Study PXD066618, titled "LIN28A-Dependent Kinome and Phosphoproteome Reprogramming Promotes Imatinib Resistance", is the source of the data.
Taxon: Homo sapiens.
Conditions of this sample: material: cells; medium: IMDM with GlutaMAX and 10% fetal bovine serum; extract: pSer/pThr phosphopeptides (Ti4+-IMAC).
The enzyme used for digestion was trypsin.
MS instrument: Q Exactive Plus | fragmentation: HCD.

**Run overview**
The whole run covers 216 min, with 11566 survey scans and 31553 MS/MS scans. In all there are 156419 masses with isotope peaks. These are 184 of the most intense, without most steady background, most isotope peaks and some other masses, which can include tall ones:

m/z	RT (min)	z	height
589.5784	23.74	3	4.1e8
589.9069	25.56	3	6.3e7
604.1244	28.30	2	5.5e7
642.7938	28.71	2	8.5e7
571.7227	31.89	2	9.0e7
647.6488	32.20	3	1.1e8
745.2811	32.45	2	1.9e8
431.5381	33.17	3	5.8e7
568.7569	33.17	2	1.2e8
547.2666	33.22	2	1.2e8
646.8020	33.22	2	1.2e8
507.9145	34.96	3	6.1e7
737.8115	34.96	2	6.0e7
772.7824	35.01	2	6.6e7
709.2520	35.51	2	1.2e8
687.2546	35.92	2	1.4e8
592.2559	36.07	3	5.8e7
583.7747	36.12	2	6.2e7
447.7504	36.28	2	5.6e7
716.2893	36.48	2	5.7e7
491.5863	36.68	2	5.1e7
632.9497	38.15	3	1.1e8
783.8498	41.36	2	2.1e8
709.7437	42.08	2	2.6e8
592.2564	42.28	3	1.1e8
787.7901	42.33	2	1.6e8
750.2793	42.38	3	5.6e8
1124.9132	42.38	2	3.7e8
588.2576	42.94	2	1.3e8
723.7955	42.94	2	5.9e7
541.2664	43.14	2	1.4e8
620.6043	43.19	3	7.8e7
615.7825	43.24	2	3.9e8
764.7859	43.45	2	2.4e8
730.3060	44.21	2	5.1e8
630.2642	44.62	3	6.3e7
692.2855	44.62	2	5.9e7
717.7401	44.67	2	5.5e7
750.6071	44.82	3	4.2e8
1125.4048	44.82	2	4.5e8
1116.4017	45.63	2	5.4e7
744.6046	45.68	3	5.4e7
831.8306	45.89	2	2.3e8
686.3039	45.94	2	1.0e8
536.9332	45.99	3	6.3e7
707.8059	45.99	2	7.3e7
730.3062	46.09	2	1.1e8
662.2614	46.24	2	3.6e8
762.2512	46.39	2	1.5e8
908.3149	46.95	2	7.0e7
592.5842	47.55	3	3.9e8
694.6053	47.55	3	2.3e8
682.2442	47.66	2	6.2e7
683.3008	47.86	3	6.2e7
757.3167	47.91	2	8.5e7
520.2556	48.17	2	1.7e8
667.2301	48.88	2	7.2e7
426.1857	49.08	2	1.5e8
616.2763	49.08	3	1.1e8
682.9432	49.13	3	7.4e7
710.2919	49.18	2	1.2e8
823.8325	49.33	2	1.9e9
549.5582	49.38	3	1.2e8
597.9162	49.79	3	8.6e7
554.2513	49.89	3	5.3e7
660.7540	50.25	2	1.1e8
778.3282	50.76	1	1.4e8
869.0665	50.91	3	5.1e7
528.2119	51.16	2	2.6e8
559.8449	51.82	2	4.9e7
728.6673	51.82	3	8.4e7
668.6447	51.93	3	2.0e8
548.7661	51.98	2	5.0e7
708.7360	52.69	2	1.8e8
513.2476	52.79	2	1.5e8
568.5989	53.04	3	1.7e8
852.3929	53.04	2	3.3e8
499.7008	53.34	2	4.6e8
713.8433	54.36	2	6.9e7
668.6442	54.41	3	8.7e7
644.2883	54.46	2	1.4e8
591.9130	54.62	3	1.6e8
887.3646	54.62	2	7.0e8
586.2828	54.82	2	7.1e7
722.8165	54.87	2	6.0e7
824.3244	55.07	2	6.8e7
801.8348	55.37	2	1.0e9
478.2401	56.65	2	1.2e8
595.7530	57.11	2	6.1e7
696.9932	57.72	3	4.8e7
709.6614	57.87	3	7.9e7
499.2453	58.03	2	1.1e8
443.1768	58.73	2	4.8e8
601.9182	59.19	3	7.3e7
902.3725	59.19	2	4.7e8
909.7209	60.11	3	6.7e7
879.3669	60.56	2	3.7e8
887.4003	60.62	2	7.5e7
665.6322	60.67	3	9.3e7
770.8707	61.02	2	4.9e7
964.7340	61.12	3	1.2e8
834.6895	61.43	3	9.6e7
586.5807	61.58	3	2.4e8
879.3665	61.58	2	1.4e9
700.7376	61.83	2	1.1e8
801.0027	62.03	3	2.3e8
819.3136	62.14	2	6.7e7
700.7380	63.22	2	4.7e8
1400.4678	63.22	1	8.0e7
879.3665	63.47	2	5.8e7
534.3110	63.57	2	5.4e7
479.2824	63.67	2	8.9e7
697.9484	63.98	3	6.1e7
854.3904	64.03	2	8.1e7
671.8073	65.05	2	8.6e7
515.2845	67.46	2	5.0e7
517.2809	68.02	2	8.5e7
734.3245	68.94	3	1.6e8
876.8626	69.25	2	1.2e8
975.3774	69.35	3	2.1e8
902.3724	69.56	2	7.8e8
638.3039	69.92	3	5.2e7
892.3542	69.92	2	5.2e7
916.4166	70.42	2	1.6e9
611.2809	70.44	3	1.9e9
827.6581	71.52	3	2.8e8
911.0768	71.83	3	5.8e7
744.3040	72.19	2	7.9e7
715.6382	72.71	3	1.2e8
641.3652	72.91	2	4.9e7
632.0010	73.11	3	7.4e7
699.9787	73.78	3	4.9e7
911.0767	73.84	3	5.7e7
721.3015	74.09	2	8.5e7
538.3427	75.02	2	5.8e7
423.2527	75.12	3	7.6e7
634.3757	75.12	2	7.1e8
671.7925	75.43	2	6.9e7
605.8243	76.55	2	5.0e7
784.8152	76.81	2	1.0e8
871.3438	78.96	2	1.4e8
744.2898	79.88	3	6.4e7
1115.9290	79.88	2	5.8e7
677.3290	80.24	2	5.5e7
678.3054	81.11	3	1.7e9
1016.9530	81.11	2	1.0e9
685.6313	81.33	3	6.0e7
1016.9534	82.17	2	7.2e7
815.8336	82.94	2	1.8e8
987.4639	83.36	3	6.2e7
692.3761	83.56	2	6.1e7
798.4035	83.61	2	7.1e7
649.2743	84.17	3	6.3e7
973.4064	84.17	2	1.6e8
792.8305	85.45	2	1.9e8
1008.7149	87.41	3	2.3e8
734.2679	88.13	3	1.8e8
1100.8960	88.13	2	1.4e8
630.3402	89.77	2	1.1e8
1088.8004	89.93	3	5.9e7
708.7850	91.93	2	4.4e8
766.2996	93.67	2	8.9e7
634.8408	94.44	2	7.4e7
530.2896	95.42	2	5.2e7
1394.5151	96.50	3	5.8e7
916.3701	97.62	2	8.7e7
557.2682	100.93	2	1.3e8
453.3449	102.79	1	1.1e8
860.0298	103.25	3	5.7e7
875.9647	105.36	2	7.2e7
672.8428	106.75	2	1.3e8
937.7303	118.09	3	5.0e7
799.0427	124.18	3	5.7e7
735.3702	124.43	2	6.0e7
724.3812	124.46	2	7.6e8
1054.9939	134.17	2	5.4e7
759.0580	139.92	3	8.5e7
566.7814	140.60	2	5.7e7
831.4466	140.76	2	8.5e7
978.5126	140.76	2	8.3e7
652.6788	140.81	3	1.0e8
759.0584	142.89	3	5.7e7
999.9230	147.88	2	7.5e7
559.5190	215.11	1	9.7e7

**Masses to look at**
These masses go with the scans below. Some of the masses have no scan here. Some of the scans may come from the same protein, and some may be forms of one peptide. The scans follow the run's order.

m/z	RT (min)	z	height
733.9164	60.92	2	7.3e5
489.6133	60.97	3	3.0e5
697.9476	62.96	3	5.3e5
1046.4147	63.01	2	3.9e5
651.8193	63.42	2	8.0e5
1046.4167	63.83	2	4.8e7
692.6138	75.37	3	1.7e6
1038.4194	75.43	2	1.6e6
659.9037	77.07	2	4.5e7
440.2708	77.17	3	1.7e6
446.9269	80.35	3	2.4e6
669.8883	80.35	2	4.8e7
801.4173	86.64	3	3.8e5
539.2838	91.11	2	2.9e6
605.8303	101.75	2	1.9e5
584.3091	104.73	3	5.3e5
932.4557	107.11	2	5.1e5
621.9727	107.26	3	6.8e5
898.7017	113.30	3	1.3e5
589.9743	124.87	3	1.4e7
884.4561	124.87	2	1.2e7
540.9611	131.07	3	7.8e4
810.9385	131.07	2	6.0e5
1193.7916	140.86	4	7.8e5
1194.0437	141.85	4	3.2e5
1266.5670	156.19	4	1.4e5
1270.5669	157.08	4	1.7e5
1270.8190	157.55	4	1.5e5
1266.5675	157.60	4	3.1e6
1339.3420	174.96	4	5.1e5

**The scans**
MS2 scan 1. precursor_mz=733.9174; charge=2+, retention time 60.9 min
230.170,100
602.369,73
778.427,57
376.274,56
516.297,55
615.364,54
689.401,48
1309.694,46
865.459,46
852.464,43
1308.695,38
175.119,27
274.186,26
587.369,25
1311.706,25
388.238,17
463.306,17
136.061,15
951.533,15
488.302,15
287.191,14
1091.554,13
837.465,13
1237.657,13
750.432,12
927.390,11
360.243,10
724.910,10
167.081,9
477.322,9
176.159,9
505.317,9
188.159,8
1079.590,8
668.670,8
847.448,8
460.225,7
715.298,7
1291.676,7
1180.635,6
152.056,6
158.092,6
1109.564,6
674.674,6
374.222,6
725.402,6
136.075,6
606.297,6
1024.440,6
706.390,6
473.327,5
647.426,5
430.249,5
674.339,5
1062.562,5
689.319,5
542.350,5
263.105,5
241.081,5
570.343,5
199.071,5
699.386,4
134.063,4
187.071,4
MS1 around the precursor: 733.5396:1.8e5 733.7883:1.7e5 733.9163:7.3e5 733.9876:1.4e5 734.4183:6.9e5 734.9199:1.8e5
Top candidate: [TMT6plex]-GTQVYSPEK[TMT6plex]
Reliability: secure, 99%
Protein: U5 small nuclear ribonucleoprotein 200 kDa helicase (SNRNP200, O75643)
Peaks accounted for:
m/z 376.274: y1
m/z 505.317: y2
m/z 602.369: y3
m/z 689.401: y4
m/z 852.464: y5
m/z 951.533: y6
m/z 1079.590: y7
m/z 1180.635: y8
m/z 287.191: b1
m/z 388.238: b2
m/z 516.297: b3
m/z 615.364: b4
m/z 778.427: b5
m/z 865.459: b6
m/z 1091.554: b8
m/z 1062.562: y7-NH3
m/z 847.448: b6-H2O
m/z 360.243: a2
m/z 488.302: a3
m/z 587.369: a4
m/z 750.432: a5
m/z 837.465: a6
m/z 724.910: p-H2O 2+
m/z 725.402: p-NH3 2+
m/z 136.075: imm. Y
m/z 230.170: cleaved tag

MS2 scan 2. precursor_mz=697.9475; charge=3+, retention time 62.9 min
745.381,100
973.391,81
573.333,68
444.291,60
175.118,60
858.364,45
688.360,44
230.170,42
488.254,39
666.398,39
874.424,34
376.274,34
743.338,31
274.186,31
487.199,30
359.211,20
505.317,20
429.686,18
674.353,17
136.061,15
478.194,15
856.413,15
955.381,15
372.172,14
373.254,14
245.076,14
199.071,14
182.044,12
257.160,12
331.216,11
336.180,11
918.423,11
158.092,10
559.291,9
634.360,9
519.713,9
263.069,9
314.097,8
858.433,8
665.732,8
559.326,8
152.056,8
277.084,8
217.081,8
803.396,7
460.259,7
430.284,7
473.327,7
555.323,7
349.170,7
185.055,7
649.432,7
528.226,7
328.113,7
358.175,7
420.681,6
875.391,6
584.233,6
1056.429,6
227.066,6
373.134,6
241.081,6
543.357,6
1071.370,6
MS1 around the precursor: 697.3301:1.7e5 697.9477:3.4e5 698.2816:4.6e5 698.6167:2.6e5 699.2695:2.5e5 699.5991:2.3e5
Top candidate: [TMT6plex]-EEAS[Phospho]DDDM[Oxidation]EGDEAVVR
Reliability: secure, 99%
Protein: U5 small nuclear ribonucleoprotein 200 kDa helicase (SNRNP200, O75643)
Peaks accounted for:
m/z 175.118: y1
m/z 274.186: y2
m/z 373.254: y3
m/z 444.291: y4
m/z 573.333: y5
m/z 688.360: y6
m/z 745.381: y7
m/z 874.424: y8
m/z 359.211: b1
m/z 488.254: b2
m/z 559.291: b3
m/z 1071.370: b7
m/z 158.092: y1-NH3
m/z 257.160: y2-NH3
m/z 555.323: y5-H2O
m/z 856.413: y8-H2O
m/z 743.338: b5-H3PO4
m/z 858.364: b6-H3PO4
m/z 973.391: b7-H3PO4
m/z 331.216: a1
m/z 460.259: a2
m/z 217.081: int(DE-CO)
m/z 227.066: int(DE-H2O)
m/z 245.076: int(DE)
m/z 263.069: int(DM[Oxidation])
m/z 277.084: int(M[Oxidation]E)
m/z 373.134: int(GDEA)
m/z 230.170: cleaved tag

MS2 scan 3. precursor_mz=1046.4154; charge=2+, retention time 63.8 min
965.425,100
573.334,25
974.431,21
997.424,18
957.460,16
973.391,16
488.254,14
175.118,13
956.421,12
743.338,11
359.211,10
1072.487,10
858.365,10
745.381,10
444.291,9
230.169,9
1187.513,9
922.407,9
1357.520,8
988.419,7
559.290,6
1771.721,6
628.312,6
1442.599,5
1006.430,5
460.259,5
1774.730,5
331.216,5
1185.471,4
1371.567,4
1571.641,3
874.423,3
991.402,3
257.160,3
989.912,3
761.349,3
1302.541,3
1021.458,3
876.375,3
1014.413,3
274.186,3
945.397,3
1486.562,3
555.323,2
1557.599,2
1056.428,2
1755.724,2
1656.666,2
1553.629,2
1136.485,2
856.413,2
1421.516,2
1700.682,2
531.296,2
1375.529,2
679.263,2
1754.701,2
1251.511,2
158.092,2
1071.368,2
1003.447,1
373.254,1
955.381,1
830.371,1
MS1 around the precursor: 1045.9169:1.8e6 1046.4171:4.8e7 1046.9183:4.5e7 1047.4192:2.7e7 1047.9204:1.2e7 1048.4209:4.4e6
Same neutral mass as scan 2, at another charge. The peaks in common include scan 2's b7, y1, y2, y3, y4, y5, y7 and y8.
Top candidate: [TMT6plex]-EEAS[Phospho]DDDM[Oxidation]EGDEAVVR
Reliability: secure, 99%
Protein: U5 small nuclear ribonucleoprotein 200 kDa helicase (SNRNP200, O75643)
Peaks accounted for:
m/z 175.118: y1
m/z 274.186: y2
m/z 373.254: y3
m/z 444.291: y4
m/z 573.334: y5
m/z 745.381: y7
m/z 874.423: y8
m/z 1021.458: y9
m/z 1136.485: y10
m/z 1251.511: y11
m/z 359.211: b1
m/z 488.254: b2
m/z 559.290: b3
m/z 1071.368: b7
m/z 158.092: y1-NH3
m/z 257.160: y2-NH3
m/z 555.323: y5-H2O
m/z 856.413: y8-H2O
m/z 957.460: y9-CH4SO
m/z 1003.447: y9-H2O
m/z 1072.487: y10-CH4SO
m/z 1187.513: y11-CH4SO
m/z 1302.541: y12-CH4SO
m/z 628.312: b4-H3PO4
m/z 743.338: b5-H3PO4
m/z 858.365: b6-H3PO4
m/z 973.391: b7-H3PO4
m/z 1421.516: b11-H3PO4
m/z 331.216: a1
m/z 460.259: a2
m/z 531.296: a3
m/z 997.424: p-H3PO4 2+
m/z 1014.413: p-CH4SO 2+
m/z 230.169: cleaved tag

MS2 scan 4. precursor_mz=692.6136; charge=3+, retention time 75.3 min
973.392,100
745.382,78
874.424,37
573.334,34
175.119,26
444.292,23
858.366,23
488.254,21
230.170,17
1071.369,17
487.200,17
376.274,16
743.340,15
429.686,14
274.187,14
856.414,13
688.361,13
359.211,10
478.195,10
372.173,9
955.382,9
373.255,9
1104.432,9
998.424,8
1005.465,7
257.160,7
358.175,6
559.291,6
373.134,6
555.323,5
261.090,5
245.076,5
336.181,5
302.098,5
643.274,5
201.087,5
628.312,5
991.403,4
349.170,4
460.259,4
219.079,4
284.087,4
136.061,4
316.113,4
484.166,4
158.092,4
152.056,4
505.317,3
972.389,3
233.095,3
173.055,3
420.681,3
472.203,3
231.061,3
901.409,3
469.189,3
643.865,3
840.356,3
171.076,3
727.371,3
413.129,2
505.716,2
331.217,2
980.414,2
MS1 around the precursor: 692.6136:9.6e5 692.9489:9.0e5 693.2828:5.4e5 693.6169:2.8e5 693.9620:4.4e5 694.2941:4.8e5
Compared with scan 3, this peptide measures about 16.00 Da lighter. Recurring here: scan 3's b7, y1, y2, y3, y4, y5, y7 and y8. Moved by the same mass: scan 3's y9 to 1005.465.
Top candidate: [TMT6plex]-EEAS[Phospho]DDDMEGDEAVVR
Reliability: secure, 99%
Protein: U5 small nuclear ribonucleoprotein 200 kDa helicase (SNRNP200, O75643)
Peaks accounted for:
m/z 175.119: y1
m/z 274.187: y2
m/z 373.255: y3
m/z 444.292: y4
m/z 573.334: y5
m/z 688.361: y6
m/z 745.382: y7
m/z 874.424: y8
m/z 1005.465: y9
m/z 359.211: b1
m/z 488.254: b2
m/z 559.291: b3
m/z 1071.369: b7
m/z 158.092: y1-NH3
m/z 257.160: y2-NH3
m/z 555.323: y5-H2O
m/z 727.371: y7-H2O
m/z 856.414: y8-H2O
m/z 628.312: b4-H3PO4
m/z 743.340: b5-H3PO4
m/z 858.366: b6-H3PO4
m/z 973.392: b7-H3PO4
m/z 1104.432: b8-H3PO4
m/z 331.217: a1
m/z 460.259: a2
m/z 173.055: int(GD)
m/z 201.087: int(EA)
m/z 231.061: int(DD)
m/z 233.095: int(ME-CO)
m/z 245.076: int(DE)
m/z 261.090: int(ME)
m/z 284.087: int(EGD-H2O)
m/z 302.098: int(EGD)
m/z 316.113: int(DEA)
m/z 373.134: int(GDEA)
m/z 230.170: cleaved tag

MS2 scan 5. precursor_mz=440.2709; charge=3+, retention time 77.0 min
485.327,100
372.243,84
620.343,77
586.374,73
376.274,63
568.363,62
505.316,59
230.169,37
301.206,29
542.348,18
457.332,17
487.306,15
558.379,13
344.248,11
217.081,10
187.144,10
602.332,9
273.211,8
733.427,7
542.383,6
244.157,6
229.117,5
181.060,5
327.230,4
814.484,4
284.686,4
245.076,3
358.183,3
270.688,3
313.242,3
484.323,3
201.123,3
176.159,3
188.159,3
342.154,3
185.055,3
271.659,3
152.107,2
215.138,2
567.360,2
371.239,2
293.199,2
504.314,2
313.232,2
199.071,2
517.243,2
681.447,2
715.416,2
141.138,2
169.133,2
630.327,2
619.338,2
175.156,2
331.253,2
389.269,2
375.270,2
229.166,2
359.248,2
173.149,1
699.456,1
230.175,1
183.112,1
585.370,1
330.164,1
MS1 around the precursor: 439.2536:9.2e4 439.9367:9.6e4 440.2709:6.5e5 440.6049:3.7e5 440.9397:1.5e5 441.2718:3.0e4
Top candidate: [TMT6plex]-AALTIDEK[TMT6plex]
Reliability: secure, 99%
Protein: Alpha-1-antiproteinase (SERPINA1, P34955, Bos taurus), a common contaminant
Peaks accounted for:
m/z 376.274: y1
m/z 505.316: y2
m/z 620.343: y3
m/z 733.427: y4
m/z 301.206: b1
m/z 372.243: b2
m/z 485.327: b3
m/z 586.374: b4
m/z 699.456: b5
m/z 814.484: b6
m/z 359.248: y1-NH3
m/z 487.306: y2-H2O
m/z 244.157: y2-H2O 2+
m/z 602.332: y3-H2O
m/z 715.416: y4-H2O
m/z 568.363: b4-H2O
m/z 681.447: b5-H2O
m/z 273.211: a1
m/z 344.248: a2
m/z 457.332: a3
m/z 558.379: a4
m/z 187.144: int(LT-CO)
m/z 201.123: int(ID-CO)
m/z 215.138: int(LT)
m/z 217.081: int(DE-CO)
m/z 229.117: int(ID)
m/z 245.076: int(DE)
m/z 330.164: int(TID)
m/z 230.169: cleaved tag

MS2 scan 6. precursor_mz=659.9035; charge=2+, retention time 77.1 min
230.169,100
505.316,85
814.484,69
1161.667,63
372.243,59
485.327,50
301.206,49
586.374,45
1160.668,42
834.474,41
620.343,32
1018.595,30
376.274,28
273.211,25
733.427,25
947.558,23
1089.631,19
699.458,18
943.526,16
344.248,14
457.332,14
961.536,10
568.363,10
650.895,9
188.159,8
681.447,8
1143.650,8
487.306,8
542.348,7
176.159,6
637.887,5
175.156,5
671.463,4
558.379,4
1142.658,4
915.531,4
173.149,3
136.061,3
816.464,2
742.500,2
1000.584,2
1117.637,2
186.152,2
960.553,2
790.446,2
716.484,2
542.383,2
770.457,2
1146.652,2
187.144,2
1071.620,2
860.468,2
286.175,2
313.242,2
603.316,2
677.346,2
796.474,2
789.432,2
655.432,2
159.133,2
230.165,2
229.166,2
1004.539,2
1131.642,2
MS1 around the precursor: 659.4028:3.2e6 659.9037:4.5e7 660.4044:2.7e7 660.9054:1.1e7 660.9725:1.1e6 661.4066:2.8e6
Same neutral mass as scan 5, in a different charge state and at about the same time. Shared peaks include that scan's b3, b4, b5, b6, y1, y2, y3 and y4.
Top candidate: [TMT6plex]-AALTIDEK[TMT6plex]
Reliability: secure, 99%
Protein: Alpha-1-antiproteinase (SERPINA1, P34955, Bos taurus), a common contaminant
Peaks accounted for:
m/z 376.274: y1
m/z 505.316: y2
m/z 620.343: y3
m/z 733.427: y4
m/z 834.474: y5
m/z 947.558: y6
m/z 1018.595: y7
m/z 301.206: b1
m/z 372.243: b2
m/z 485.327: b3
m/z 586.374: b4
m/z 699.458: b5
m/z 814.484: b6
m/z 943.526: b7
m/z 487.306: y2-H2O
m/z 603.316: y3-NH3
m/z 816.464: y5-H2O
m/z 1000.584: y7-H2O
m/z 568.363: b4-H2O
m/z 681.447: b5-H2O
m/z 796.474: b6-H2O
m/z 273.211: a1
m/z 344.248: a2
m/z 457.332: a3
m/z 558.379: a4
m/z 671.463: a5
m/z 915.531: a7
m/z 650.895: p-H2O 2+
m/z 286.175: int(ALT)
m/z 230.169: cleaved tag

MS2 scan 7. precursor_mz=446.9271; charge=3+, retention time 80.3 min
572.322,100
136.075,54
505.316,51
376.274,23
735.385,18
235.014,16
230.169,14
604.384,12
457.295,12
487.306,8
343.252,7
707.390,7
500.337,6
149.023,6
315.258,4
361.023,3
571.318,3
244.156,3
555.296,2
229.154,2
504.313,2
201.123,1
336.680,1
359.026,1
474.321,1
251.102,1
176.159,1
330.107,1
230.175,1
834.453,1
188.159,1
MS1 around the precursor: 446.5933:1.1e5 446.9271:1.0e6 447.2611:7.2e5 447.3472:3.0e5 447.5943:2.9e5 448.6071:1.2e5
Top candidate: [TMT6plex]-INDYVEK[TMT6plex]
Reliability: secure, 99%
Protein: Alpha-1-antiproteinase (SERPINA1, P34955, Bos taurus), a common contaminant
Peaks accounted for:
m/z 376.274: y1
m/z 505.316: y2
m/z 604.384: y3
m/z 343.252: b1
m/z 457.295: b2
m/z 572.322: b3
m/z 735.385: b4
m/z 834.453: b5
m/z 487.306: y2-H2O
m/z 244.156: y2-H2O 2+
m/z 555.296: b3-NH3
m/z 315.258: a1
m/z 707.390: a4
m/z 136.075: imm. Y
m/z 230.169: cleaved tag

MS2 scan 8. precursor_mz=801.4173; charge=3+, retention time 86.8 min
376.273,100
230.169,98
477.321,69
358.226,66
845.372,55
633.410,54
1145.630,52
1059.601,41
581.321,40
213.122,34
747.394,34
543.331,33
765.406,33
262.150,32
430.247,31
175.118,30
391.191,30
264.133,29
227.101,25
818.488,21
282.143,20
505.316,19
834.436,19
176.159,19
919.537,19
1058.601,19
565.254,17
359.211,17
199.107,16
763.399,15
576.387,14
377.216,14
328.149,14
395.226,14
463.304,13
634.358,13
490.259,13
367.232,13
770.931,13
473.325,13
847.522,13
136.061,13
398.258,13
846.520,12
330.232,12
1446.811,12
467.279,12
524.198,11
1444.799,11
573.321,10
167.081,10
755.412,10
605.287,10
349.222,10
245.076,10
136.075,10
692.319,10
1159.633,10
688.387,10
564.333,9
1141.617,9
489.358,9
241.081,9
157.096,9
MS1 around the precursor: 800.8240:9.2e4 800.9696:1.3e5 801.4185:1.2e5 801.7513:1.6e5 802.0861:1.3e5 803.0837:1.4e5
Top candidate: [TMT6plex]-QPGS[Phospho]PSPPSIPETGQGVTK[TMT6plex]
Reliability: probable, 95%
Protein: Zinc finger protein 385A (ZNF385A, Q96PM9)
Peaks accounted for:
m/z 376.273: y1
m/z 477.321: y2
m/z 576.387: y3
m/z 633.410: y4
m/z 818.488: y6
m/z 919.537: y7
m/z 1145.630: y9
m/z 573.321: y9 2+
m/z 358.226: b1
m/z 581.321: b4-H3PO4
m/z 765.406: b6-H3PO4
m/z 845.372: b6-H2O
m/z 1159.633: b10-H3PO4
m/z 330.232: a1
m/z 264.133: int(PSP-H2O)
m/z 282.143: int(PSP)
m/z 328.149: int(PET)
m/z 395.226: int(PPSI)
m/z 230.169: cleaved tag

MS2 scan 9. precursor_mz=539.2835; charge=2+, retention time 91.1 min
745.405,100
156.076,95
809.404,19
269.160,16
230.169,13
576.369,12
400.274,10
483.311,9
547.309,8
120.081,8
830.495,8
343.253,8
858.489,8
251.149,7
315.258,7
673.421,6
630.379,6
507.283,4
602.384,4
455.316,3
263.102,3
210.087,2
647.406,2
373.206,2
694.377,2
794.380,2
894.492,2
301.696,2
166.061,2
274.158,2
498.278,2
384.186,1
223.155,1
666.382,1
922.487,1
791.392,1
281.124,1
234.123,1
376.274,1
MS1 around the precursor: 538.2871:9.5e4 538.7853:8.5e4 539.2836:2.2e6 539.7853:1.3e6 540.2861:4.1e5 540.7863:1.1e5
Top candidate: [TMT6plex]-LGM[Oxidation]FDLH
Reliability: secure, 99%
Protein: Alpha-1-antiproteinase (SERPINA1, P34955, Bos taurus), a common contaminant
Peaks accounted for:
m/z 156.076: y1
m/z 269.160: y2
m/z 384.186: y3
m/z 343.253: b1
m/z 400.274: b2
m/z 547.309: b3
m/z 694.377: b4
m/z 809.404: b5
m/z 922.487: b6
m/z 251.149: y2-H2O
m/z 483.311: b3-CH4SO
m/z 630.379: b4-CH4SO
m/z 745.405: b5-CH4SO
m/z 791.392: b5-H2O
m/z 858.489: b6-CH4SO
m/z 315.258: a1
m/z 666.382: a4
m/z 894.492: a6
m/z 507.283: p-CH4SO 2+
m/z 263.102: int(FD)
m/z 120.081: imm. F
m/z 230.169: cleaved tag

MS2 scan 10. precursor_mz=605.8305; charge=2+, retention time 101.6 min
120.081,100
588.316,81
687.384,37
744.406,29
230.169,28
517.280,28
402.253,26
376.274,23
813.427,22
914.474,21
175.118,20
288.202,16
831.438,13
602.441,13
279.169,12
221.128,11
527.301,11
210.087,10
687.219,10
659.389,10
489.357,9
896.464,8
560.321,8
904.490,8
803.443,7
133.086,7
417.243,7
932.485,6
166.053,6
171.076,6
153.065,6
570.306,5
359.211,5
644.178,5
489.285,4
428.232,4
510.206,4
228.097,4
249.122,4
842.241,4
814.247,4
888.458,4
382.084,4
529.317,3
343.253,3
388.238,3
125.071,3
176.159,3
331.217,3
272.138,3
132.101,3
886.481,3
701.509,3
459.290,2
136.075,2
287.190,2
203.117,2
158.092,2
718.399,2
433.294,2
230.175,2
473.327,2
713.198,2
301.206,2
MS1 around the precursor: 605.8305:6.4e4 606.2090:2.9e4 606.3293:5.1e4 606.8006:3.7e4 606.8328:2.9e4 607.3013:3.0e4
Top candidate: [TMT6plex]-GTEAVGSTFL
Reliability: secure, 99%
Protein: Alpha-1-antiproteinase (SERPINA1, P34955, Bos taurus), a common contaminant
Peaks accounted for:
m/z 132.101: y1
m/z 279.169: y2
m/z 287.190: b1
m/z 388.238: b2
m/z 517.280: b3
m/z 588.316: b4
m/z 687.384: b5
m/z 744.406: b6
m/z 831.438: b7
m/z 932.485: b8
m/z 570.306: b4-H2O
m/z 813.427: b7-H2O
m/z 914.474: b8-H2O
m/z 489.285: a3
m/z 560.321: a4
m/z 659.389: a5
m/z 803.443: a7
m/z 904.490: a8
m/z 221.128: int(TF-CO)
m/z 249.122: int(TF)
m/z 120.081: imm. F
m/z 230.169: cleaved tag

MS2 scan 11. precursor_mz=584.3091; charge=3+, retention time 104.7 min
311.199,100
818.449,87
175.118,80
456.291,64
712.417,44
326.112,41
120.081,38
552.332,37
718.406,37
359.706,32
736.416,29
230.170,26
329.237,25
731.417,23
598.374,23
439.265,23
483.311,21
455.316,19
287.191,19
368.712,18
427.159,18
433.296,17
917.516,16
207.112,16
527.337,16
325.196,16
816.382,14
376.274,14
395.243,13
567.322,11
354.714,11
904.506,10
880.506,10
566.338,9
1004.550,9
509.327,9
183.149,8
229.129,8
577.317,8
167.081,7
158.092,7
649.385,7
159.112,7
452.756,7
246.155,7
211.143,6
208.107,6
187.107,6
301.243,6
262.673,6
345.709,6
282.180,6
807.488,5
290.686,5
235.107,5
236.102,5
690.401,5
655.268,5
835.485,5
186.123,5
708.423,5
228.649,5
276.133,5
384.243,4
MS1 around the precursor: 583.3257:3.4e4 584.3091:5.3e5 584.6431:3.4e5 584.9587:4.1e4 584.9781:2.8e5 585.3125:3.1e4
Top candidate: [TMT6plex]-GPVS[Phospho]PSVSFQPLAR
Reliability: secure, 99%
Protein: Mitochondrial antiviral-signaling protein (MAVS, Q7Z434)
Peaks accounted for:
m/z 175.118: y1
m/z 246.155: y2
m/z 456.291: y4
m/z 228.649: y4 2+
m/z 731.417: y6
m/z 818.449: y7
m/z 917.516: y8
m/z 1004.550: y9
m/z 287.191: b1
m/z 384.243: b2
m/z 483.311: b3
m/z 158.092: y1-NH3
m/z 229.129: y2-NH3
m/z 439.265: y4-NH3
m/z 567.322: y5-NH3
m/z 552.332: b4-H3PO4
m/z 649.385: b5-H3PO4
m/z 736.416: b6-H3PO4
m/z 816.382: b6-H2O
m/z 835.485: b7-H3PO4
m/z 455.316: a3
m/z 159.112: int(SV-CO)
m/z 183.149: int(PL-CO)
m/z 187.107: int(SV)
m/z 207.112: int(SF-CO)
m/z 211.143: int(PL)
m/z 235.107: int(SF)
m/z 276.133: int(FQ)
m/z 282.180: int(PLA)
m/z 120.081: imm. F
m/z 230.170: cleaved tag

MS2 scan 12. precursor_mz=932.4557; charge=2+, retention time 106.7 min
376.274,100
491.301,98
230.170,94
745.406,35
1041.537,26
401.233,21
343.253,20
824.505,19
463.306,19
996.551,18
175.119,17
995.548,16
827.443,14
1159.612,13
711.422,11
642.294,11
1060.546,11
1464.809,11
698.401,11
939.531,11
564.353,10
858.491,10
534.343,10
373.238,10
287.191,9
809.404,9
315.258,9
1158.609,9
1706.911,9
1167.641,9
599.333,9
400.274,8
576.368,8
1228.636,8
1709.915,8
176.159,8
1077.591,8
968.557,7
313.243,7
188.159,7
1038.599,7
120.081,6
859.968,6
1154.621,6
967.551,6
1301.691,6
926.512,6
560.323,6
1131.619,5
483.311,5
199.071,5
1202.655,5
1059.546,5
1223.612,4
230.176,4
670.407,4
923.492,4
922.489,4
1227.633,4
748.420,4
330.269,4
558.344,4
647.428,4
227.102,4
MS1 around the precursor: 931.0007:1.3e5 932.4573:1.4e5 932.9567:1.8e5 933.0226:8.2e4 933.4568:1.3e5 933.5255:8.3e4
Against scan 9, this peptide measures about 786.34 Da heavier. Shared peaks include scan 9's b1, b2, b5 and b6.
Top candidate: [TMT6plex]-LGM[Oxidation]FDLHYC[Trioxidation]DK[TMT6plex]
Reliability: probable, 90%
Protein: Alpha-1-antiproteinase (SERPINA1, P34955, Bos taurus), a common contaminant
Peaks accounted for:
m/z 376.274: y1
m/z 491.301: y2
m/z 642.294: y3
m/z 343.253: b1
m/z 400.274: b2
m/z 809.404: b5
m/z 922.489: b6
m/z 1059.546: b7
m/z 483.311: b3-CH4SO
m/z 745.406: b5-CH4SO
m/z 858.491: b6-CH4SO
m/z 995.548: b7-CH4SO
m/z 1041.537: b7-H2O
m/z 1158.609: b8-CH4SO
m/z 315.258: a1
m/z 120.081: imm. F
m/z 230.170: cleaved tag
m/z 923.492: b6 13C
m/z 996.551: b7-CH4SO 13C

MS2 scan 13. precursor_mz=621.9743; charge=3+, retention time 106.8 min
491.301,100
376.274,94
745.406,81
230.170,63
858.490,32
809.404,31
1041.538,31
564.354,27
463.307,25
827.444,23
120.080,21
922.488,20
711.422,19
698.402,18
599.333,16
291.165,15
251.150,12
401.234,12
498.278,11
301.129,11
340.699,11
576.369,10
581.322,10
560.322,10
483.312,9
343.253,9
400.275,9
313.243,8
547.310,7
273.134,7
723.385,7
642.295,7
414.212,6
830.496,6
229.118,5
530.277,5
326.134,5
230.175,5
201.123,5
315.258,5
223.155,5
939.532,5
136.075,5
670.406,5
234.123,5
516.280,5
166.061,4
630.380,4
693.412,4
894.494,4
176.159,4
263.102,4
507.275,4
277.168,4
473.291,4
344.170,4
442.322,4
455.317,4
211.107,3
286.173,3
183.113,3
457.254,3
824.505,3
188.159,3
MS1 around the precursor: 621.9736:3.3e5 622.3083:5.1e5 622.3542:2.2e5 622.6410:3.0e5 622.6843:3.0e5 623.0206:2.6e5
The same neutral mass as scan 12, in a different charge state and at about the same time. Shared peaks include that scan's b1, b2, b5, b6, y1, y2 and y3.
Top candidate: [TMT6plex]-LGM[Oxidation]FDLHYC[Trioxidation]DK[TMT6plex]
Reliability: probable, 90%
Protein: Alpha-1-antiproteinase (SERPINA1, P34955, Bos taurus), a common contaminant
Peaks accounted for:
m/z 376.274: y1
m/z 491.301: y2
m/z 642.295: y3
m/z 343.253: b1
m/z 400.275: b2
m/z 547.310: b3
m/z 809.404: b5
m/z 922.488: b6
m/z 530.277: b7 2+
m/z 473.291: y2-H2O
m/z 483.312: b3-CH4SO
m/z 630.380: b4-CH4SO
m/z 745.406: b5-CH4SO
m/z 858.490: b6-CH4SO
m/z 1041.538: b7-H2O
m/z 315.258: a1
m/z 894.494: a6
m/z 414.212: int(LHY)
m/z 120.080: imm. F
m/z 136.075: imm. Y
m/z 230.170: cleaved tag

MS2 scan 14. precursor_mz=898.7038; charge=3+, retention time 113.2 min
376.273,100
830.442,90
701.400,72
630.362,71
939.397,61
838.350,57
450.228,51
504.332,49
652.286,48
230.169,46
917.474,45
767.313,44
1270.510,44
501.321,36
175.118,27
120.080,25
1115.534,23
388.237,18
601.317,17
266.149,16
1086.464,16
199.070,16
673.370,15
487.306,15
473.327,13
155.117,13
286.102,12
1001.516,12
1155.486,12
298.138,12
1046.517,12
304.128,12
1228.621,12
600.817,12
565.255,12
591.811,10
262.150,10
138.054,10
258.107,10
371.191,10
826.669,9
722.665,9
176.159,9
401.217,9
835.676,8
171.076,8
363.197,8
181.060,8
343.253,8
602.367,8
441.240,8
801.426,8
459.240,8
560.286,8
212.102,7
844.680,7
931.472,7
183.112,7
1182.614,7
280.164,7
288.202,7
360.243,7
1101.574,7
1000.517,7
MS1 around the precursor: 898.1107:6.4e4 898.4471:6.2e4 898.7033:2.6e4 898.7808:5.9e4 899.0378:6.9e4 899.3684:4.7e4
Top candidate: [TMT6plex]-SALEAESES[Phospho]LDS[Phospho]FTADSDSTSR
Reliability: secure, 99%
Protein: Synaptotagmin-like protein 4 (SYTL4, Q96C24)
Peaks accounted for:
m/z 175.118: y1
m/z 262.150: y2
m/z 363.197: y3
m/z 450.228: y4
m/z 565.255: y5
m/z 652.286: y6
m/z 767.313: y7
m/z 838.350: y8
m/z 939.397: y9
m/z 1086.464: y10
m/z 388.237: b2
m/z 501.321: b3
m/z 630.362: b4
m/z 701.400: b5
m/z 830.442: b6
m/z 917.474: b7
m/z 1046.517: b8
m/z 1155.486: y11-H3PO4
m/z 1270.510: y12-H3PO4
m/z 1115.534: b9-H3PO4
m/z 1228.621: b10-H3PO4
m/z 360.243: a2
m/z 473.327: a3
m/z 602.367: a4
m/z 120.080: imm. F
m/z 230.169: cleaved tag

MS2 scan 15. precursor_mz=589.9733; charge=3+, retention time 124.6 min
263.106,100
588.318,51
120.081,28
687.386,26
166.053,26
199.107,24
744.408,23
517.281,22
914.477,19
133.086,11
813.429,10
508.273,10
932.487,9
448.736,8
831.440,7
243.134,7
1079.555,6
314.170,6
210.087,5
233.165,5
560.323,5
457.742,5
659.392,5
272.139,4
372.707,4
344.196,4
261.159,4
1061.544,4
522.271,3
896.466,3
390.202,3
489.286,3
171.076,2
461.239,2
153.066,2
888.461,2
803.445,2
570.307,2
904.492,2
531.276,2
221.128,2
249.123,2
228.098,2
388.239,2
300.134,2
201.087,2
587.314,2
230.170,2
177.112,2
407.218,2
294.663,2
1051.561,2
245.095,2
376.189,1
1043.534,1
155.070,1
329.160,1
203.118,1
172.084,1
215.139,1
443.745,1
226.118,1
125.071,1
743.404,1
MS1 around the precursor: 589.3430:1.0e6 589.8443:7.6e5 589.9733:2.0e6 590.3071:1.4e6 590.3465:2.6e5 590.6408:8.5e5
Relative to scan 10, this peptide measures about 557.25 Da heavier. The peaks in common include scan 10's b2, b3, b4, b5, b6, b7 and b8.
Top candidate: [TMT6plex]-GTEAVGSTFLEAIPM[Oxidation]
Reliability: secure, 99%
Protein: Alpha-1-antiproteinase (SERPINA1, P34955, Bos taurus), a common contaminant
Peaks accounted for:
m/z 166.053: y1
m/z 263.106: y2
m/z 376.189: y3
m/z 388.239: b2
m/z 517.281: b3
m/z 588.318: b4
m/z 687.386: b5
m/z 744.408: b6
m/z 831.440: b7
m/z 932.487: b8
m/z 1079.555: b9
m/z 199.107: y2-CH4SO
m/z 245.095: y2-H2O
m/z 570.307: b4-H2O
m/z 813.429: b7-H2O
m/z 914.477: b8-H2O
m/z 1061.544: b9-H2O
m/z 489.286: a3
m/z 560.323: a4
m/z 659.392: a5
m/z 803.445: a7
m/z 904.492: a8
m/z 1051.561: a9
m/z 201.087: int(EA)
m/z 215.139: int(LE-CO)
m/z 221.128: int(TF-CO)
m/z 233.165: int(FL-CO)
m/z 243.134: int(LE)
m/z 249.123: int(TF)
m/z 261.159: int(FL)
m/z 314.170: int(LEA)
m/z 390.202: int(FLE)
m/z 461.239: int(FLEA)
m/z 120.081: imm. F
m/z 230.170: cleaved tag

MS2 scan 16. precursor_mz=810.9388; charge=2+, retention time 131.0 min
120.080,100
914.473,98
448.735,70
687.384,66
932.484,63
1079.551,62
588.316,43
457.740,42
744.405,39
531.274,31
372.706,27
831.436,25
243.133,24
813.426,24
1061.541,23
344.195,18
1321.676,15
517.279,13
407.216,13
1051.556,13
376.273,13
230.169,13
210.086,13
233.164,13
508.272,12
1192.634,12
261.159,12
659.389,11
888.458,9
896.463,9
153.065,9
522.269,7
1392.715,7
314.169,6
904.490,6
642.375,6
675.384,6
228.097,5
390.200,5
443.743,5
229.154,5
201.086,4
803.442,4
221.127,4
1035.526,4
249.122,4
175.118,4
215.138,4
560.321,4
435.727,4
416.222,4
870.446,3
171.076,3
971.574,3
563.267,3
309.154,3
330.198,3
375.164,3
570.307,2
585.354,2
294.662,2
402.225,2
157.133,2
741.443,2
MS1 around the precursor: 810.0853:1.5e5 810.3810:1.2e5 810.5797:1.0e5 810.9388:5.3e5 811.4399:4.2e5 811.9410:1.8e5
Compared with scan 10, the neutral mass is about 410.22 Da heavier. Recurring here: scan 10's b3, b4, b5, b6, b7 and b8.
Top candidate: [TMT6plex]-GTEAVGSTFLEAIP
Reliability: secure, 99%
Protein: Alpha-1-antiproteinase (SERPINA1, P34955, Bos taurus), a common contaminant
Peaks accounted for:
m/z 229.154: y2
m/z 517.279: b3
m/z 588.316: b4
m/z 687.384: b5
m/z 744.405: b6
m/z 831.436: b7
m/z 932.484: b8
m/z 1079.551: b9
m/z 1192.634: b10
m/z 1321.676: b11
m/z 1392.715: b12
m/z 570.307: b4-H2O
m/z 813.426: b7-H2O
m/z 914.473: b8-H2O
m/z 1061.541: b9-H2O
m/z 560.321: a4
m/z 659.389: a5
m/z 803.442: a7
m/z 904.490: a8
m/z 1051.556: a9
m/z 201.086: int(EA)
m/z 215.138: int(LE-CO)
m/z 221.127: int(TF-CO)
m/z 233.164: int(FL-CO)
m/z 243.133: int(LE)
m/z 249.122: int(TF)
m/z 261.159: int(FL)
m/z 314.169: int(LEA)
m/z 390.200: int(FLE)
m/z 120.080: imm. F
m/z 230.169: cleaved tag

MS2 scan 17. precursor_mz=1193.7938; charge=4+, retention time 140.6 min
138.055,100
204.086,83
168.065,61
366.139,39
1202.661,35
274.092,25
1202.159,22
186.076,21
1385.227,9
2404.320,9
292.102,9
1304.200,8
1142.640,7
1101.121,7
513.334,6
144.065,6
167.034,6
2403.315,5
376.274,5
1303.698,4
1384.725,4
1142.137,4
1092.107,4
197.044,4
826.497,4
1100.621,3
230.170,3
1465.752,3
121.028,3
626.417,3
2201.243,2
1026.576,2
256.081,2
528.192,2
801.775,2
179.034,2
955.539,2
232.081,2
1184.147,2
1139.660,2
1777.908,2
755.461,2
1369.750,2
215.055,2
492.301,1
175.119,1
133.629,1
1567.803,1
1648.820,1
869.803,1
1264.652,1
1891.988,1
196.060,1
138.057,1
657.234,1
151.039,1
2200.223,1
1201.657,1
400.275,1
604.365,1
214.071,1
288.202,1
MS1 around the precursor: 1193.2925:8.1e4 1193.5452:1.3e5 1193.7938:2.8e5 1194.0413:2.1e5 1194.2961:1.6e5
Top candidate: [TMT6plex]-GLGFN[Glycan:HexNAc5Hex6NeuAc2]LTELAEAEIHK[TMT6plex] selected as M+2
Reliability: probable, 90%
Protein: Alpha-1-antiproteinase (SERPINA1, P34955, Bos taurus), a common contaminant
Peaks accounted for:
m/z 376.274: y1
m/z 513.334: y2
m/z 626.417: y3
m/z 755.461: y4
m/z 826.497: y5
m/z 955.539: y6
m/z 1026.576: y7
m/z 1139.660: y8
m/z 1369.750: y10
m/z 400.275: b2
m/z 604.365: b4
m/z 138.055: HexNAc fragment oxonium
m/z 144.065: HexNAc fragment oxonium
m/z 168.065: HexNAc-2H2O oxonium
m/z 186.076: HexNAc-H2O oxonium
m/z 204.086: HexNAc oxonium
m/z 274.092: NeuAc-H2O oxonium
m/z 292.102: NeuAc oxonium
m/z 366.139: HexHexNAc oxonium
m/z 528.192: Hex2HexNAc oxonium
m/z 657.234: HexHexNAcNeuAc oxonium
m/z 801.775: Y1 3+
m/z 1100.621: Y0 2+
m/z 1202.159: Y1 2+
m/z 1303.698: Y2 2+
m/z 1384.725: Y3 2+
m/z 1465.752: Y4 2+
m/z 2200.223: Y0
m/z 2403.315: Y1
m/z 230.170: cleaved tag
m/z 1101.121: Y0 2+ 13C
m/z 1202.661: Y1 2+ 13C
m/z 1304.200: Y2 2+ 13C
m/z 1385.227: Y3 2+ 13C
m/z 2201.243: Y0 13C
m/z 2404.320: Y1 13C

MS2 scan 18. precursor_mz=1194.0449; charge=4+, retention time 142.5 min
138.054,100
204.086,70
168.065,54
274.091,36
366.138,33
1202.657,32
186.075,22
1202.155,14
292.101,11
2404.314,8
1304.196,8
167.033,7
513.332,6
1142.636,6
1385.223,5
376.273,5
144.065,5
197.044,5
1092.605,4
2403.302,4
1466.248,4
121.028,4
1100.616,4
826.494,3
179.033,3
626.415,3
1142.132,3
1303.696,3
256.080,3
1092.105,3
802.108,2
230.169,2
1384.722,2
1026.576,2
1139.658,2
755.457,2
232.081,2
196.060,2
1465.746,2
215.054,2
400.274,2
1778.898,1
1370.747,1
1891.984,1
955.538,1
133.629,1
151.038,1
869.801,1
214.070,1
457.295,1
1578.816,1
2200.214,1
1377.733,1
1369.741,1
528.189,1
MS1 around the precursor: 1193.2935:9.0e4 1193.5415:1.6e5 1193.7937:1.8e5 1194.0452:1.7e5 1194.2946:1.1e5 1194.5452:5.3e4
Top candidate: [TMT6plex]-GLGFNLTELAEAEIHK[TMT6plex], glycosylated (about 2571 Da of glycan, composition uncertain), taking the precursor as the M+2 isotope peak
Reliability: probable, 90%
Protein: Alpha-1-antiproteinase (SERPINA1, P34955, Bos taurus), a common contaminant
Peaks accounted for:
m/z 376.273: y1
m/z 513.332: y2
m/z 626.415: y3
m/z 755.457: y4
m/z 826.494: y5
m/z 955.538: y6
m/z 1026.576: y7
m/z 1139.658: y8
m/z 1369.741: y10
m/z 400.274: b2
m/z 457.295: b3
m/z 138.054: HexNAc fragment oxonium
m/z 144.065: HexNAc fragment oxonium
m/z 168.065: HexNAc-2H2O oxonium
m/z 186.075: HexNAc-H2O oxonium
m/z 204.086: HexNAc oxonium
m/z 274.091: NeuAc-H2O oxonium
m/z 292.101: NeuAc oxonium
m/z 366.138: HexHexNAc oxonium
m/z 528.189: Hex2HexNAc oxonium
m/z 1100.616: Y0 2+
m/z 1202.155: Y1 2+
m/z 1303.696: Y2 2+
m/z 1384.722: Y3 2+
m/z 1465.746: Y4 2+
m/z 2200.214: Y0
m/z 2403.302: Y1
m/z 230.169: cleaved tag
m/z 1202.657: Y1 2+ 13C
m/z 1304.196: Y2 2+ 13C
m/z 1370.747: y10 13C
m/z 1385.223: Y3 2+ 13C
m/z 1466.248: Y4 2+ 13C
m/z 2404.314: Y1 13C

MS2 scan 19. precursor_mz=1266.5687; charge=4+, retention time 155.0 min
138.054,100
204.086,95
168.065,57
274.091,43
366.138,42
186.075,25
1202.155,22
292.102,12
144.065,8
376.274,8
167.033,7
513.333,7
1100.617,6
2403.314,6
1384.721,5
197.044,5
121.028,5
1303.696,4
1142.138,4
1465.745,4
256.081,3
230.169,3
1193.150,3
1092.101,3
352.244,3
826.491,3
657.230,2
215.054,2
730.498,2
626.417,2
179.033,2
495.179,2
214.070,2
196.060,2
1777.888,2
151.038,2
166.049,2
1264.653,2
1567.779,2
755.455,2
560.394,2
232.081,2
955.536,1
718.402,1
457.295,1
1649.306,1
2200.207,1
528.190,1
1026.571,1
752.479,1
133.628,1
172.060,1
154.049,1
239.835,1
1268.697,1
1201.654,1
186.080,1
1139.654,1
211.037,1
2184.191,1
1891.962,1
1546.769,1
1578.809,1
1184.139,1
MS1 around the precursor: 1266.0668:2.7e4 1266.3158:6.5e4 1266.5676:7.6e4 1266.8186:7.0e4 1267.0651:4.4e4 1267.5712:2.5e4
Top candidate: [TMT6plex]-GLGFN[Glycan:HexNAc5Hex6NeuAc3]LTELAEAEIHK[TMT6plex] selected as M+2
Reliability: probable, 90%
Protein: Alpha-1-antiproteinase (SERPINA1, P34955, Bos taurus), a common contaminant
Peaks accounted for:
m/z 376.274: y1
m/z 513.333: y2
m/z 626.417: y3
m/z 755.455: y4
m/z 826.491: y5
m/z 955.536: y6
m/z 1026.571: y7
m/z 1139.654: y8
m/z 1268.697: y9
m/z 457.295: b3
m/z 718.402: b5
m/z 138.054: HexNAc fragment oxonium
m/z 144.065: HexNAc fragment oxonium
m/z 168.065: HexNAc-2H2O oxonium
m/z 186.075: HexNAc-H2O oxonium
m/z 204.086: HexNAc oxonium
m/z 274.091: NeuAc-H2O oxonium
m/z 292.102: NeuAc oxonium
m/z 366.138: HexHexNAc oxonium
m/z 528.190: Hex2HexNAc oxonium
m/z 657.230: HexHexNAcNeuAc oxonium
m/z 1100.617: Y0 2+
m/z 1202.155: Y1 2+
m/z 1303.696: Y2 2+
m/z 1384.721: Y3 2+
m/z 1465.745: Y4 2+
m/z 1546.769: Y5 2+
m/z 2200.207: Y0
m/z 2403.314: Y1
m/z 230.169: cleaved tag

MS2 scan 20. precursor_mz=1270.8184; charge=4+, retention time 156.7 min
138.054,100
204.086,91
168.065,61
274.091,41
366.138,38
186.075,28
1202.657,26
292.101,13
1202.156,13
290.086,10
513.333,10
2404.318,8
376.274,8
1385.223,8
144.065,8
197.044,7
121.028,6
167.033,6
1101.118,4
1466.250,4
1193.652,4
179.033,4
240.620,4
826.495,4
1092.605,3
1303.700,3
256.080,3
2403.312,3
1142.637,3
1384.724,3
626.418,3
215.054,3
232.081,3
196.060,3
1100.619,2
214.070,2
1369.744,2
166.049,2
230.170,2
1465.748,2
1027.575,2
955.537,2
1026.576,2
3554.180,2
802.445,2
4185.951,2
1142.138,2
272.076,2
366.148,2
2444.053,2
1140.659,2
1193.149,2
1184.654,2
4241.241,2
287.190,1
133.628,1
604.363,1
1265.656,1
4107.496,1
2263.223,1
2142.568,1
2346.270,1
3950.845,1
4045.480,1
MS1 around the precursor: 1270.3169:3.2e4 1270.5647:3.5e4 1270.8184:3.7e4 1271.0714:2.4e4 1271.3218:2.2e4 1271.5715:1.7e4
Top candidate: [TMT6plex]-GLGFNLTELAEAEIHK[TMT6plex] plus an N-glycan near 2880 Da; its composition is open
Reliability: probable, 90%
Protein: Alpha-1-antiproteinase (SERPINA1, P34955, Bos taurus), a common contaminant
Peaks accounted for:
m/z 376.274: y1
m/z 513.333: y2
m/z 626.418: y3
m/z 826.495: y5
m/z 955.537: y6
m/z 1026.576: y7
m/z 1369.744: y10
m/z 287.190: b1
m/z 604.363: b4
m/z 138.054: HexNAc fragment oxonium
m/z 144.065: HexNAc fragment oxonium
m/z 168.065: HexNAc-2H2O oxonium
m/z 186.075: HexNAc-H2O oxonium
m/z 204.086: HexNAc oxonium
m/z 366.138: HexHexNAc oxonium
m/z 1100.619: Y0 2+
m/z 1202.156: Y1 2+
m/z 1303.700: Y2 2+
m/z 1384.724: Y3 2+
m/z 1465.748: Y4 2+
m/z 2403.312: Y1
m/z 230.170: cleaved tag
m/z 1027.575: y7 13C
m/z 1101.118: Y0 2+ 13C
m/z 1202.657: Y1 2+ 13C
m/z 1385.223: Y3 2+ 13C
m/z 1466.250: Y4 2+ 13C
m/z 2404.318: Y1 13C

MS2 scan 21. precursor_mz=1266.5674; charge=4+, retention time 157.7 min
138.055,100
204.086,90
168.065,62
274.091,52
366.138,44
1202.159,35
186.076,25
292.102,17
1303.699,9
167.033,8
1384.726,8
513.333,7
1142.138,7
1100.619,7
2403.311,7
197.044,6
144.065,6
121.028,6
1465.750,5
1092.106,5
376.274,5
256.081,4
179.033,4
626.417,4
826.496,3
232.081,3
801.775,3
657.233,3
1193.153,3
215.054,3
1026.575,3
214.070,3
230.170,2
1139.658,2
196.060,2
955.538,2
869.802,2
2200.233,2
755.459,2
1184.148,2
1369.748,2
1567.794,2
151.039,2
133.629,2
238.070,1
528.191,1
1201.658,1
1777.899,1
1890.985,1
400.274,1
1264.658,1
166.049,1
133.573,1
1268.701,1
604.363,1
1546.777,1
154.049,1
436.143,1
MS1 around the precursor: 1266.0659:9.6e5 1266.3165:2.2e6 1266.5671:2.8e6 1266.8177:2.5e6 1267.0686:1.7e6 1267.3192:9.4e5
Top candidate: [TMT6plex]-GLGFN[Glycan:HexNAc5Hex6NeuAc3]LTELAEAEIHK[TMT6plex] selected as M+2
Reliability: probable, 90%
Protein: Alpha-1-antiproteinase (SERPINA1, P34955, Bos taurus), a common contaminant
Peaks accounted for:
m/z 376.274: y1
m/z 513.333: y2
m/z 626.417: y3
m/z 755.459: y4
m/z 826.496: y5
m/z 955.538: y6
m/z 1026.575: y7
m/z 1139.658: y8
m/z 1268.701: y9
m/z 1369.748: y10
m/z 400.274: b2
m/z 604.363: b4
m/z 138.055: HexNAc fragment oxonium
m/z 144.065: HexNAc fragment oxonium
m/z 168.065: HexNAc-2H2O oxonium
m/z 186.076: HexNAc-H2O oxonium
m/z 204.086: HexNAc oxonium
m/z 274.091: NeuAc-H2O oxonium
m/z 292.102: NeuAc oxonium
m/z 366.138: HexHexNAc oxonium
m/z 528.191: Hex2HexNAc oxonium
m/z 657.233: HexHexNAcNeuAc oxonium
m/z 801.775: Y1 3+
m/z 1100.619: Y0 2+
m/z 1202.159: Y1 2+
m/z 1303.699: Y2 2+
m/z 1384.726: Y3 2+
m/z 1465.750: Y4 2+
m/z 1546.777: Y5 2+
m/z 2200.233: Y0
m/z 2403.311: Y1
m/z 230.170: cleaved tag

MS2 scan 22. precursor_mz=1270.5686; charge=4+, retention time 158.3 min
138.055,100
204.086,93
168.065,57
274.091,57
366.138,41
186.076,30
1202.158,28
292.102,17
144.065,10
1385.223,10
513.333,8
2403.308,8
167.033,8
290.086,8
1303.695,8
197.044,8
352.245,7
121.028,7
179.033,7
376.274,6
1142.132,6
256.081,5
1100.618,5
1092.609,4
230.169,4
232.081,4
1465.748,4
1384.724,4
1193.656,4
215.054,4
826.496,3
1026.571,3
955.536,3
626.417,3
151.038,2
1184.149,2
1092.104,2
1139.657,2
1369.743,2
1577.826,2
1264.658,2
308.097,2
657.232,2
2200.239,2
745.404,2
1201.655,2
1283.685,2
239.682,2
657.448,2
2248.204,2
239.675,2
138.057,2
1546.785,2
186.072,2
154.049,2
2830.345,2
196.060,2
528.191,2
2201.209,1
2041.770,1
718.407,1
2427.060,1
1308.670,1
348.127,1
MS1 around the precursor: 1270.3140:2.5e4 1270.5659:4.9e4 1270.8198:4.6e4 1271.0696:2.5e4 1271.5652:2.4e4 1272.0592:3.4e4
Top candidate: [TMT6plex]-GLGFN[Glycan:HexNAc5Hex6NeuAc2NeuGc1]LTELAEAEIHK[TMT6plex] selected as M+2
Reliability: probable, 90%
Protein: Alpha-1-antiproteinase (SERPINA1, P34955, Bos taurus), a common contaminant
Peaks accounted for:
m/z 376.274: y1
m/z 513.333: y2
m/z 626.417: y3
m/z 826.496: y5
m/z 955.536: y6
m/z 1026.571: y7
m/z 1139.657: y8
m/z 1369.743: y10
m/z 718.407: b5
m/z 138.055: HexNAc fragment oxonium
m/z 144.065: HexNAc fragment oxonium
m/z 168.065: HexNAc-2H2O oxonium
m/z 186.076: HexNAc-H2O oxonium
m/z 204.086: HexNAc oxonium
m/z 274.091: NeuAc-H2O oxonium
m/z 290.086: NeuGc-H2O oxonium
m/z 292.102: NeuAc oxonium
m/z 308.097: NeuGc oxonium
m/z 366.138: HexHexNAc oxonium
m/z 528.191: Hex2HexNAc oxonium
m/z 657.232: HexHexNAcNeuAc oxonium
m/z 1100.618: Y0 2+
m/z 1202.158: Y1 2+
m/z 1303.695: Y2 2+
m/z 1384.724: Y3 2+
m/z 1465.748: Y4 2+
m/z 1546.785: Y5 2+
m/z 2200.239: Y0
m/z 2403.308: Y1
m/z 230.169: cleaved tag
m/z 1385.223: Y3 2+ 13C

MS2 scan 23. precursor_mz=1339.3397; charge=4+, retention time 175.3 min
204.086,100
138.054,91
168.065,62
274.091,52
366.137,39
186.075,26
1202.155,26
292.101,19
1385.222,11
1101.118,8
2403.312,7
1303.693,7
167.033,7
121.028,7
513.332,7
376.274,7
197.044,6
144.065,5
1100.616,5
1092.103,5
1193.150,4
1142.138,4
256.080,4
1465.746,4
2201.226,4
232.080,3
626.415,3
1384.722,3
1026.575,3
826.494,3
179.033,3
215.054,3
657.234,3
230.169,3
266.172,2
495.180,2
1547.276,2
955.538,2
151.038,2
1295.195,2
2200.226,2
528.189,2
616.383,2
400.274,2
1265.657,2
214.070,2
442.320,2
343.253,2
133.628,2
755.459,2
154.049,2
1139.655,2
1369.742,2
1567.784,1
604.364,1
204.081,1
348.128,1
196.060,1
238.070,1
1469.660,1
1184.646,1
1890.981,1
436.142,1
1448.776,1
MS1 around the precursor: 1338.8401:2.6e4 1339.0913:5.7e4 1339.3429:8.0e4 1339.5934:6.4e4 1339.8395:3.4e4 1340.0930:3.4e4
Top candidate: [TMT6plex]-GLGFN[Glycan:HexNAc5Hex6NeuAc4]LTELAEAEIHK[TMT6plex] selected as M+2
Reliability: probable, 90%
Protein: Alpha-1-antiproteinase (SERPINA1, P34955, Bos taurus), a common contaminant
Peaks accounted for:
m/z 376.274: y1
m/z 513.332: y2
m/z 626.415: y3
m/z 755.459: y4
m/z 826.494: y5
m/z 955.538: y6
m/z 1026.575: y7
m/z 1139.655: y8
m/z 1369.742: y10
m/z 400.274: b2
m/z 604.364: b4
m/z 138.054: HexNAc fragment oxonium
m/z 144.065: HexNAc fragment oxonium
m/z 168.065: HexNAc-2H2O oxonium
m/z 186.075: HexNAc-H2O oxonium
m/z 204.086: HexNAc oxonium
m/z 274.091: NeuAc-H2O oxonium
m/z 292.101: NeuAc oxonium
m/z 366.137: HexHexNAc oxonium
m/z 528.189: Hex2HexNAc oxonium
m/z 657.234: HexHexNAcNeuAc oxonium
m/z 1100.616: Y0 2+
m/z 1202.155: Y1 2+
m/z 1303.693: Y2 2+
m/z 1384.722: Y3 2+
m/z 1465.746: Y4 2+
m/z 2200.226: Y0
m/z 2403.312: Y1
m/z 230.169: cleaved tag
m/z 1101.118: Y0 2+ 13C
m/z 1385.222: Y3 2+ 13C
m/z 2201.226: Y0 13C

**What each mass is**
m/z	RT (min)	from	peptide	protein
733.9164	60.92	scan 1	[TMT6plex]-GTQVYSPEK[TMT6plex]	SNRNP200
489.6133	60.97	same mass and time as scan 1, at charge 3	[TMT6plex]-GTQVYSPEK[TMT6plex]	SNRNP200
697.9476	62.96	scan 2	[TMT6plex]-EEAS[Phospho]DDDM[Oxidation]EGDEAVVR	SNRNP200
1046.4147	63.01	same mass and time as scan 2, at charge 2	[TMT6plex]-EEAS[Phospho]DDDM[Oxidation]EGDEAVVR	SNRNP200
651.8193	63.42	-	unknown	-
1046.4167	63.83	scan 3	[TMT6plex]-EEAS[Phospho]DDDM[Oxidation]EGDEAVVR	SNRNP200
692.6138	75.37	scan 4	[TMT6plex]-EEAS[Phospho]DDDMEGDEAVVR	SNRNP200
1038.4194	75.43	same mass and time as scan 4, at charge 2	[TMT6plex]-EEAS[Phospho]DDDMEGDEAVVR	SNRNP200
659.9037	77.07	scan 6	[TMT6plex]-AALTIDEK[TMT6plex]	SERPINA1 of Bos taurus, a contaminant
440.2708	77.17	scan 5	[TMT6plex]-AALTIDEK[TMT6plex]	SERPINA1 of Bos taurus, a contaminant
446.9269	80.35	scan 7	[TMT6plex]-INDYVEK[TMT6plex]	SERPINA1 of Bos taurus, a contaminant
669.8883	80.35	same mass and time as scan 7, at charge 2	[TMT6plex]-INDYVEK[TMT6plex]	SERPINA1 of Bos taurus, a contaminant
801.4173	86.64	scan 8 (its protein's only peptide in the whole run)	[TMT6plex]-QPGS[Phospho]PSPPSIPETGQGVTK[TMT6plex]	ZNF385A (rests on one peptide)
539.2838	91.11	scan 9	[TMT6plex]-LGM[Oxidation]FDLH	SERPINA1 of Bos taurus, a contaminant
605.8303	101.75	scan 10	[TMT6plex]-GTEAVGSTFL	SERPINA1 of Bos taurus, a contaminant
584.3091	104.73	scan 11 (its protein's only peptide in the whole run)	[TMT6plex]-GPVS[Phospho]PSVSFQPLAR	MAVS (rests on one peptide)
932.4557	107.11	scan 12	[TMT6plex]-LGM[Oxidation]FDLHYC[Trioxidation]DK[TMT6plex]	SERPINA1 of Bos taurus, a contaminant
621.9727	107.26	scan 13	[TMT6plex]-LGM[Oxidation]FDLHYC[Trioxidation]DK[TMT6plex]	SERPINA1 of Bos taurus, a contaminant
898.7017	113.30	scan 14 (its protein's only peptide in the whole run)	[TMT6plex]-SALEAESES[Phospho]LDS[Phospho]FTADSDSTSR	SYTL4 (rests on one peptide)
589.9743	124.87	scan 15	[TMT6plex]-GTEAVGSTFLEAIPM[Oxidation]	SERPINA1 of Bos taurus, a contaminant
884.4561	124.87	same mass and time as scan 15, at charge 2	[TMT6plex]-GTEAVGSTFLEAIPM[Oxidation]	SERPINA1 of Bos taurus, a contaminant
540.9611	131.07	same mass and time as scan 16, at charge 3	[TMT6plex]-GTEAVGSTFLEAIP	SERPINA1 of Bos taurus, a contaminant
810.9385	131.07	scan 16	[TMT6plex]-GTEAVGSTFLEAIP	SERPINA1 of Bos taurus, a contaminant
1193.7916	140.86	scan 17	[TMT6plex]-GLGFN[Glycan:HexNAc5Hex6NeuAc2]LTELAEAEIHK[TMT6plex] selected as M+2	SERPINA1 of Bos taurus, a contaminant
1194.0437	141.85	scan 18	[TMT6plex]-GLGFNLTELAEAEIHK[TMT6plex] plus an N-glycan near 2571 Da; its composition is open, taking the precursor as the M+2 isotope peak	SERPINA1 of Bos taurus, a contaminant
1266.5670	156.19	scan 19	[TMT6plex]-GLGFN[Glycan:HexNAc5Hex6NeuAc3]LTELAEAEIHK[TMT6plex] selected as M+2	SERPINA1 of Bos taurus, a contaminant
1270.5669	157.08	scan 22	[TMT6plex]-GLGFN[Glycan:HexNAc5Hex6NeuAc2NeuGc1]LTELAEAEIHK[TMT6plex] selected as M+2	SERPINA1 of Bos taurus, a contaminant
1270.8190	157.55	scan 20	[TMT6plex]-GLGFNLTELAEAEIHK[TMT6plex], glycosylated (about 2880 Da of glycan, composition uncertain)	SERPINA1 of Bos taurus, a contaminant
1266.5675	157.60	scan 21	[TMT6plex]-GLGFN[Glycan:HexNAc5Hex6NeuAc3]LTELAEAEIHK[TMT6plex] selected as M+2	SERPINA1 of Bos taurus, a contaminant
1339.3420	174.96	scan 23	[TMT6plex]-GLGFN[Glycan:HexNAc5Hex6NeuAc4]LTELAEAEIHK[TMT6plex] selected as M+2	SERPINA1 of Bos taurus, a contaminant

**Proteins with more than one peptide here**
- Scans 1, 2, 3 and 4: 2 peptides of U5 small nuclear ribonucleoprotein 200 kDa helicase (SNRNP200, O75643). These scans cover residues 222-237 and 830-838 of its 2136 residues.
- Scans 5, 6, 7, 9, 10, 12, 13, 15, 16, 17, 18, 19, 20, 21, 22 and 23: 8 peptides of Alpha-1-antiproteinase (SERPINA1, P34955, Bos taurus), a common contaminant. These scans cover residues 101-116, 179-185, 246-256 and 358-380 of its 416 residues.